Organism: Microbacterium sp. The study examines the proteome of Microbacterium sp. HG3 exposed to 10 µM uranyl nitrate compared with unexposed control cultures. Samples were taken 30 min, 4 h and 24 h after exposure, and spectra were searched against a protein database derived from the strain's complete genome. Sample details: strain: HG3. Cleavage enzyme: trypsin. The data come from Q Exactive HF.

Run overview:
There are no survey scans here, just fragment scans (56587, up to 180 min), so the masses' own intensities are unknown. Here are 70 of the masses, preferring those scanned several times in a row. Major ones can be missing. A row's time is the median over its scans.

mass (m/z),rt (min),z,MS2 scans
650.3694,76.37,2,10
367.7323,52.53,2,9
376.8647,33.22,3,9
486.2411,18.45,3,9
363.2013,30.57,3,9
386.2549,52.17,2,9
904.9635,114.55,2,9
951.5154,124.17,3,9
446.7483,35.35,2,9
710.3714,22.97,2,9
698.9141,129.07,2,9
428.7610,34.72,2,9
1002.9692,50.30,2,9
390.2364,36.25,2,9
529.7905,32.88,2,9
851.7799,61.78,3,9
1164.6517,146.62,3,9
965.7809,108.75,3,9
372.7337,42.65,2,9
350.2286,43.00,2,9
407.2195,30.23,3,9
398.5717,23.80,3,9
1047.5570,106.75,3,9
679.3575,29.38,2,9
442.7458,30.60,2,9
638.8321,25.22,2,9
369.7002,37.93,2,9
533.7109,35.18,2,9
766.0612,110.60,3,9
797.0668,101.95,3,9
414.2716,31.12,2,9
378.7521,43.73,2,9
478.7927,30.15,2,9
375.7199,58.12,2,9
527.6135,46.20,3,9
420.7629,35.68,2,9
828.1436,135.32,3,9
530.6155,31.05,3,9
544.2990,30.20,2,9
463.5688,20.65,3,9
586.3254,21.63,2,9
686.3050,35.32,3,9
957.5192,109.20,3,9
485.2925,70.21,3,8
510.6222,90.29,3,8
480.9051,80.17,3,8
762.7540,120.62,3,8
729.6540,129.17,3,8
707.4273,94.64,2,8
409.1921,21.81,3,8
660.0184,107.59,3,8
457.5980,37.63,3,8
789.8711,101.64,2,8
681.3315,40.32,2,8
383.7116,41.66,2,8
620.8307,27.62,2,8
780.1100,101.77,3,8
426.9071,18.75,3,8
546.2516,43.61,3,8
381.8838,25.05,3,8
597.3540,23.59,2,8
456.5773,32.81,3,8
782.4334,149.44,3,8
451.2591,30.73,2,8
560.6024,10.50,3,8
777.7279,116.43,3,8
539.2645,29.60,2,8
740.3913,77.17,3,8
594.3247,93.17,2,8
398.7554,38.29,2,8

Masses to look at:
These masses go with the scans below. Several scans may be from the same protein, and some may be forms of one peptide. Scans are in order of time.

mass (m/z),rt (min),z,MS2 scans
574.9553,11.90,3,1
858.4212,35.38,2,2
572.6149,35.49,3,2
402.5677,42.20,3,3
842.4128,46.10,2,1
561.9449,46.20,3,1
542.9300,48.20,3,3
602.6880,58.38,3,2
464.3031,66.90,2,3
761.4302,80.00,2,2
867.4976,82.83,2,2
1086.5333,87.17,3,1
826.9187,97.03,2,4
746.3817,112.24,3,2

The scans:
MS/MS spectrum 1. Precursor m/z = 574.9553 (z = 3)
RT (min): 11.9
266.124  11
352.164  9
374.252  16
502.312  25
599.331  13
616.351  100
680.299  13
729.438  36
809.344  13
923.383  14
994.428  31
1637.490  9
Labelled peaks: {"374.252": "y3 +ARK", "502.312": "y4 +Q", "616.351": "y5 +N", "729.438": "y6 +L", "352.164": "b3 +VDH", "680.299": "b6 +QEA", "809.344": "b7 +E", "923.383": "b8 +N", "994.428": "b9 +A", "599.331": "y5-NH3", "266.124": "int. HQ"}
Candidates:
* VDHQEAENALNQARK, firm, 99%
Source protein: YajQ family cyclic di-GMP-binding protein (NMQ05_14680, A0ACD4B4C5, Microbacterium maritypicum)

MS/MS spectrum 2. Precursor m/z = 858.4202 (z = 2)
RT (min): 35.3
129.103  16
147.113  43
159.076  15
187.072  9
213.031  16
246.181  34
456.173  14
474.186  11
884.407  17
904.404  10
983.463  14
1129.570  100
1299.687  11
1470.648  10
Labelled peaks: {"147.113": "y1 +K", "246.181": "y2 +V", "1129.570": "y10", "1299.687": "y12 +GL", "187.072": "b2 +DA", "474.186": "b5 +ETG", "1470.648": "b14", "129.103": "y1-H2O", "456.173": "b5-H2O", "159.076": "a2"}
Candidates:
* DAETGLPKEDEDGIVK, good, 90%
Source protein: DNA ligase (ligA, A0AAJ5SGP7, Microbacterium maritypicum)

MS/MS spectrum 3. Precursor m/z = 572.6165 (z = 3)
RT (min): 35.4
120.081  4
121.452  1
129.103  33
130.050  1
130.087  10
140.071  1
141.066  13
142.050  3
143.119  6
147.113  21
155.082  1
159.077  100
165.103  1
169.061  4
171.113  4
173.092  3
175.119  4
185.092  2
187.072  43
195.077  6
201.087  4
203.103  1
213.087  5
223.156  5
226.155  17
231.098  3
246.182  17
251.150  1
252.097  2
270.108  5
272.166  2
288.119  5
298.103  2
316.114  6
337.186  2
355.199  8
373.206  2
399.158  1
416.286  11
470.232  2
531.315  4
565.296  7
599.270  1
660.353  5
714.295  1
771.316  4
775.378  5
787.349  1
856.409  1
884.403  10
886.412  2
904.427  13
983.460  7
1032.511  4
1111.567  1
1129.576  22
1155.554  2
The same neutral mass as scan 2, in a different charge state and at about the same time. The peaks in common include that scan's b2, y1, y2 and y10.
Labelled peaks: {"147.113": "y1 +K", "246.182": "y2 +V", "416.286": "y4 +GI", "531.315": "y5 +D", "660.353": "y6 +E", "775.378": "y7 +D", "904.427": "y8 +E", "1032.511": "y9 +K", "1129.576": "y10 +P", "565.296": "y10^2+", "187.072": "b2 +DA", "316.114": "b3 +E", "129.103": "y1-H2O", "130.087": "y1-NH3", "886.412": "y8-H2O", "1111.567": "y10-H2O", "169.061": "b2-H2O", "298.103": "b3-H2O", "159.077": "a2", "288.119": "a3", "143.119": "int. GL-CO", "171.113": "int. GL", "173.092": "int. AE-CO", "201.087": "int. AE", "203.103": "int. ET-CO", "213.087": "int. ET-H2O", "226.155": "int. PK", "231.098": "int. ET", "337.186": "int. PKE-H2O", "355.199": "int. PKE", "599.270": "int. PKEDE", "714.295": "int. PKEDED"}
Candidates:
* DAETGLPKEDEDGIVK, firm, 99%
Source protein: DNA ligase (ligA, A0AAJ5SGP7, Microbacterium maritypicum)

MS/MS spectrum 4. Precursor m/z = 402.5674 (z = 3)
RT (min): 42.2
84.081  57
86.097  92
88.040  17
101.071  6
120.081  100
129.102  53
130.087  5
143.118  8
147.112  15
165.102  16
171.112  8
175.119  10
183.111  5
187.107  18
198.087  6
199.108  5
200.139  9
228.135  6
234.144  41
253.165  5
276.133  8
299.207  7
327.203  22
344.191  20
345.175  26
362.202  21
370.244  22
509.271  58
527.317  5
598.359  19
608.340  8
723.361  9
Labelled peaks: {"147.112": "y1 +K", "234.144": "y2 +S", "362.202": "y3 +Q", "509.271": "y4 +F", "608.340": "y5 +V", "723.361": "y6 +D", "200.139": "b2 +AK", "370.244": "b4 +AV", "598.359": "b6 +LD", "129.102": "y1-H2O", "130.087": "y1-NH3", "344.191": "y3-H2O", "345.175": "y3-NH3", "183.111": "b2-NH3", "253.165": "b3-H2O", "143.118": "int. AV-CO", "171.112": "int. AV", "276.133": "int. FQ", "299.207": "int. KAV", "84.081": "imm K-NH3", "86.097": "imm L/I", "88.040": "imm D", "101.071": "imm Q", "120.081": "imm F"}
Candidates:
* AKAVLDVFQSK, firm, 99%
Source protein: YajQ family cyclic di-GMP-binding protein (NMQ05_14680, A0ACD4B4C5, Microbacterium maritypicum)

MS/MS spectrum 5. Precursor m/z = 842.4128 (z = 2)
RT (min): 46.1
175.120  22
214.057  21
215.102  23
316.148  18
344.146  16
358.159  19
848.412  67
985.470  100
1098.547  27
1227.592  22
Labelled peaks: {"175.120": "y1 +R", "848.412": "y8", "985.470": "y9 +H", "1098.547": "y10 +L", "1227.592": "y11 +E", "215.102": "b2 +VD", "344.146": "b3 +E", "316.148": "a3", "358.159": "int. DEL"}
Candidates:
* VDELELHDELGATSR, firm, 99%
Source protein: DNA ligase (ligA, A0AAJ5SGP7, Microbacterium maritypicum)

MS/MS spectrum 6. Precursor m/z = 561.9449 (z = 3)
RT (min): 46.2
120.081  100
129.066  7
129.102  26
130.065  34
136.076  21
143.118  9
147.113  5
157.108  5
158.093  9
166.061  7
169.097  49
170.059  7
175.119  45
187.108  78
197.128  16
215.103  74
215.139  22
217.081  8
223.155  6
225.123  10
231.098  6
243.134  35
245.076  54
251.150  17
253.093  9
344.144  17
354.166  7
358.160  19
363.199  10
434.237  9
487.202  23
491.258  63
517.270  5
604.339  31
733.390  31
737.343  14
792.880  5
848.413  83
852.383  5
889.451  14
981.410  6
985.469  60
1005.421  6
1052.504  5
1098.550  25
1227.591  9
The same neutral mass as scan 5, in a different charge state and at about the same time. Shared peaks include that scan's b2, b3, y1, y8, y9, y10 and y11.
Labelled peaks: {"175.119": "y1 +R", "363.199": "y3 +TS", "434.237": "y4 +A", "491.258": "y5 +G", "604.339": "y6 +L", "733.390": "y7 +E", "848.413": "y8 +D", "985.469": "y9 +H", "1098.550": "y10 +L", "1227.591": "y11 +E", "792.880": "y14^2+ +DEL", "215.103": "b2 +VD", "344.144": "b3 +E", "157.108": "y1-H2O", "158.093": "y1-NH3", "187.108": "a2", "129.066": "int. GA", "215.139": "int. EL-CO", "217.081": "int. DE-CO", "223.155": "int. LH-CO", "225.123": "int. EL-H2O", "243.134": "int. EL", "245.076": "int. DE", "251.150": "int. LH", "253.093": "int. HD", "358.160": "int. DEL", "487.202": "int. DELE"}
Candidates:
* VDELELHDELGATSR, firm, 99%
Source protein: DNA ligase (ligA, A0AAJ5SGP7, Microbacterium maritypicum)

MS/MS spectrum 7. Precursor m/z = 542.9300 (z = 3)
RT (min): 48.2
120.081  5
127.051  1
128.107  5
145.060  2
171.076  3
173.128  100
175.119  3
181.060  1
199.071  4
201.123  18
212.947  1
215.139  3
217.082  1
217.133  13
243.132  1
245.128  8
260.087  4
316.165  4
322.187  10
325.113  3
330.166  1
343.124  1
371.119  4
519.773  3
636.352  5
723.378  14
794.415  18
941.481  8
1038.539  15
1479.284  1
Labelled peaks: {"175.119": "y1 +R", "322.187": "y2 +F", "636.352": "y5 +GKE", "723.378": "y6 +S", "794.415": "y7 +A", "941.481": "y8 +F", "1038.539": "y9 +P", "519.773": "y9^2+", "201.123": "b2 +SL", "330.166": "b3 +E", "173.128": "a2", "127.051": "int. SG-H2O", "145.060": "int. SG", "199.071": "int. ES-H2O", "215.139": "int. LE-CO", "217.082": "int. ES", "217.133": "int. PF-CO", "243.132": "int. LE", "245.128": "int. PF", "260.087": "int. SGD", "316.165": "int. PFA", "120.081": "imm F"}
Candidates:
* SLESGDPFASGKEFR, firm, 99%
Source protein: YajQ family cyclic di-GMP-binding protein (NMQ05_14680, A0ACD4B4C5, Microbacterium maritypicum)

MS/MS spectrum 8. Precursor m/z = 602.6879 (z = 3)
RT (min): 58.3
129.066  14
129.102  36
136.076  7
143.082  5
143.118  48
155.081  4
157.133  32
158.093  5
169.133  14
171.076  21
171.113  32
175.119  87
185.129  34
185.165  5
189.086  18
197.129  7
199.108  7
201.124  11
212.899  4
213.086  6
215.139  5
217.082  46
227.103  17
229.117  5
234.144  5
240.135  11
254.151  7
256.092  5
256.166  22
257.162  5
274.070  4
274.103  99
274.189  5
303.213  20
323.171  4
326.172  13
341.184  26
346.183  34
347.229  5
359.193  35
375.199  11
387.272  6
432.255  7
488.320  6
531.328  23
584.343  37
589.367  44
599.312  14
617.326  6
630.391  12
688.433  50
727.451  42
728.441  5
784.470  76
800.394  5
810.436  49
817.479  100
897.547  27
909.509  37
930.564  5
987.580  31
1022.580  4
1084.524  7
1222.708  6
Labelled peaks: {"175.119": "y1 +R", "303.213": "y2 +K", "432.255": "y3 +E", "531.328": "y4 +V", "630.391": "y5 +V", "727.451": "y6 +P", "784.470": "y7 +G", "897.547": "y8 +L", "1222.708": "y11 +PEV", "257.162": "b3 +KAG", "584.343": "b6 +DVI", "810.436": "b8 +PE", "909.509": "b9 +V", "1022.580": "b10 +L", "158.093": "y1-NH3", "240.135": "b3-NH3", "254.151": "int. GPV", "326.172": "int. PEV"}
Candidates:
* KAGDVIPEVLGPVVEKR, firm, 99%
Source protein: DNA ligase (ligA, A0AAJ5SGP7, Microbacterium maritypicum)

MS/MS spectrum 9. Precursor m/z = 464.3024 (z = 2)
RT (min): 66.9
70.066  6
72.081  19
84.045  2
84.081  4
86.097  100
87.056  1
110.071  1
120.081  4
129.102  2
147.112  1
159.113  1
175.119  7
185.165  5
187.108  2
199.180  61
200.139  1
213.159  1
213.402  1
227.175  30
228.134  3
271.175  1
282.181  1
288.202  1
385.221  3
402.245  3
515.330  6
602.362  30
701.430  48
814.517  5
Labelled peaks: {"175.119": "y1 +R", "288.202": "y2 +I", "402.245": "y3 +N", "515.330": "y4 +L", "602.362": "y5 +S", "701.430": "y6 +V", "814.517": "y7 +L", "227.175": "b2 +LL", "271.175": "y2-NH3", "385.221": "y3-NH3", "199.180": "a2", "159.113": "int. VS-CO", "185.165": "int. LV-CO", "187.108": "int. VS", "200.139": "int. LN-CO", "213.159": "int. LV", "228.134": "int. LN", "72.081": "imm V", "86.097": "imm L/I", "87.056": "imm N"}
Candidates:
* LLVSLNIR, firm, 99%
Source protein: DNA ligase (ligA, A0AAJ5SGP7, Microbacterium maritypicum)

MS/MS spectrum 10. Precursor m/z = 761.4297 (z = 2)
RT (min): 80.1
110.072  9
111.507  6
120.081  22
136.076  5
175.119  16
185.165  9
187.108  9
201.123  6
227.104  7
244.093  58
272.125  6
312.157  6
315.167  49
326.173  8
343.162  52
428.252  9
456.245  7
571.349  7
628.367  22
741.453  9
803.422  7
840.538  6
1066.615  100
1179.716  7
Labelled peaks: {"571.349": "y5", "628.367": "y6 +G", "741.453": "y7 +L", "1066.615": "y10 +PEV", "244.093": "b3 +AGD", "343.162": "b4 +V", "456.245": "b5 +I", "315.167": "a4", "428.252": "a5", "227.104": "int. PE", "272.125": "int. GDV", "326.173": "int. PEV"}
Candidates:
* AGDVIPEVLGPVVEK, good, 90%
Source protein: DNA ligase (ligA, A0AAJ5SGP7, Microbacterium maritypicum)

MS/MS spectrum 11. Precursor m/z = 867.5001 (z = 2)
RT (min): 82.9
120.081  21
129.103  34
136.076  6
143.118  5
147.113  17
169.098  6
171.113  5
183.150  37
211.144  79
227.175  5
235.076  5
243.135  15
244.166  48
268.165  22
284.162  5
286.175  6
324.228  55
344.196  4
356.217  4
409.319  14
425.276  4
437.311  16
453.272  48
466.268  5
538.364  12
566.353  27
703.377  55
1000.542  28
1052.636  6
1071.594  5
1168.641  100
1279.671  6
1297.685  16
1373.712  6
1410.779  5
Labelled peaks: {"147.113": "y1 +K", "244.166": "y2 +P", "703.377": "y7", "1000.542": "y10 +PTV", "1071.594": "y11 +A", "1168.641": "y12 +P", "1297.685": "y13 +E", "1410.779": "y14 +L", "211.144": "b2 +IP", "324.228": "b3 +L", "437.311": "b4 +L", "566.353": "b5 +E", "129.103": "y1-H2O", "1279.671": "y13-H2O", "183.150": "a2", "409.319": "a4", "538.364": "a5", "169.098": "int. PA", "227.175": "int. LL", "243.135": "int. LE", "356.217": "int. LLE", "453.272": "int. PLLE", "466.268": "int. PAPTV", "120.081": "imm F"}
Candidates:
* IPLLEPAPTVPGGFTPK, firm, 99%

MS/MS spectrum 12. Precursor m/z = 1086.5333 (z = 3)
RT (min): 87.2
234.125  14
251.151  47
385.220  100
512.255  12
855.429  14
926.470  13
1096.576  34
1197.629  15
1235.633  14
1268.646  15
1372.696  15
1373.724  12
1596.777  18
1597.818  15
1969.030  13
Labelled peaks: {"512.255": "y4", "855.429": "y7 +TIE", "926.470": "y8 +A", "1096.576": "y10 +GL", "1197.629": "y11 +T", "1268.646": "y12 +A", "1596.777": "y16", "251.151": "b2 +LH"}
Candidates:
* LHPELQGQDSPTQMVGAAEATGLATIEHAER, good, 90%
Source protein: DNA ligase (ligA, A0AAJ5SGP7, Microbacterium maritypicum)

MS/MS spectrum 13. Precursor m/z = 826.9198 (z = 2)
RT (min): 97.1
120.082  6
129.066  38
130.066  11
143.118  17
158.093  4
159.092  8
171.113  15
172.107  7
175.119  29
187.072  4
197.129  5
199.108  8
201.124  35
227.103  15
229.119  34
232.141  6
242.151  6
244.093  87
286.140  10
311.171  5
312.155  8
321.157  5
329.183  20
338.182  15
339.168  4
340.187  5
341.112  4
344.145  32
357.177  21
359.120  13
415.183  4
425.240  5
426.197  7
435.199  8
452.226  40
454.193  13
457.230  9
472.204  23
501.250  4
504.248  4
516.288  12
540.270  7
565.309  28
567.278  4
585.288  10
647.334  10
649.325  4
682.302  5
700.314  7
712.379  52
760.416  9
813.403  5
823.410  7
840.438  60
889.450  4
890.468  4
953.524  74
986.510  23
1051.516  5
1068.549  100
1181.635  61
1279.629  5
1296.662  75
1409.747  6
Labelled peaks: {"175.119": "y1 +R", "338.182": "y2 +Y", "452.226": "y3 +N", "565.309": "y4 +I", "712.379": "y5 +F", "840.438": "y6 +Q", "953.524": "y7 +L", "1068.549": "y8 +D", "1181.635": "y9 +L", "1296.662": "y10 +D", "1409.747": "y11 +L", "129.066": "b2 +GA", "244.093": "b3 +D", "357.177": "b4 +L", "472.204": "b5 +D", "585.288": "b6 +L", "700.314": "b7 +D", "813.403": "b8 +L", "158.093": "y1-NH3", "321.157": "y2-NH3", "435.199": "y3-NH3", "823.410": "y6-NH3", "1051.516": "y8-NH3", "1279.629": "y10-NH3", "339.168": "b4-H2O", "454.193": "b5-H2O", "567.278": "b6-H2O", "682.302": "b7-H2O", "329.183": "a4", "187.072": "int. AD", "201.124": "int. DL-CO", "229.119": "int. DL", "242.151": "int. LQ", "344.145": "int. DLD", "415.183": "int. ADLD", "457.230": "int. DLDL", "504.248": "int. DLQF", "120.082": "imm F"}
Candidates:
* GADLDLDLQFINYR, firm, 99%
Source protein: YajQ family cyclic di-GMP-binding protein (NMQ05_14680, A0ACD4B4C5, Microbacterium maritypicum)

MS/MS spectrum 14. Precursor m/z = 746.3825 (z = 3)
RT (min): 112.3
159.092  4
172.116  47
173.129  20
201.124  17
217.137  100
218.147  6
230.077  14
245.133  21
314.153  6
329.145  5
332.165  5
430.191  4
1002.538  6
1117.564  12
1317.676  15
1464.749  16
Labelled peaks: {"218.147": "y2 +AK", "1002.538": "y8", "1117.564": "y9 +D", "1317.676": "y11 +SI", "1464.749": "y12 +F", "245.133": "b2 +ML", "332.165": "b3 +S", "201.124": "y2-NH3", "314.153": "b3-H2O", "217.137": "a2", "230.077": "int. DN", "329.145": "int. DNV", "430.191": "int. SLDN", "159.092": "imm W"}
Candidates:
* MLSLDNVFSIDELREWAAK, good, 90%
Source protein: DNA ligase (ligA, A0AAJ5SGP7, Microbacterium maritypicum)

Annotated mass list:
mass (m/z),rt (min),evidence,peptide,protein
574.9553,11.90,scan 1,VDHQEAENALNQARK,YajQ family cyclic di-GMP-binding protein (A0ACD4B4C5)
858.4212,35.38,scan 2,DAETGLPKEDEDGIVK,ligA
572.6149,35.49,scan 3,DAETGLPKEDEDGIVK,ligA
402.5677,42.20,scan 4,AKAVLDVFQSK,YajQ family cyclic di-GMP-binding protein (A0ACD4B4C5)
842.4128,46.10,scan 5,VDELELHDELGATSR,ligA
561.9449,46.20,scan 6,VDELELHDELGATSR,ligA
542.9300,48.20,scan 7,SLESGDPFASGKEFR,YajQ family cyclic di-GMP-binding protein (A0ACD4B4C5)
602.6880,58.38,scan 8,KAGDVIPEVLGPVVEKR,ligA
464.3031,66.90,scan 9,LLVSLNIR,ligA
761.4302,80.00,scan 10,AGDVIPEVLGPVVEK,ligA
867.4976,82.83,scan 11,IPLLEPAPTVPGGFTPK,-
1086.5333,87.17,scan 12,LHPELQGQDSPTQMVGAAEATGLATIEHAER,ligA
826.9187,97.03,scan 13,GADLDLDLQFINYR,YajQ family cyclic di-GMP-binding protein (A0ACD4B4C5)
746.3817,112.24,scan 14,MLSLDNVFSIDELREWAAK,ligA

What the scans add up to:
- Scans 1, 4, 7 and 13: 4 peptides of YajQ family cyclic di-GMP-binding protein (NMQ05_14680, A0ACD4B4C5, Microbacterium maritypicum). These scans cover residues 12-26, 58-68, 78-92 and 149-162 of its 162 residues.
- Scans 2, 3, 5, 6, 8, 9, 10, 12 and 14: 7 peptides of DNA ligase (ligA, A0AAJ5SGP7, Microbacterium maritypicum). These scans cover residues 54-103, 336-350, 424-440, 542-557 and 602-609 of its 777 residues.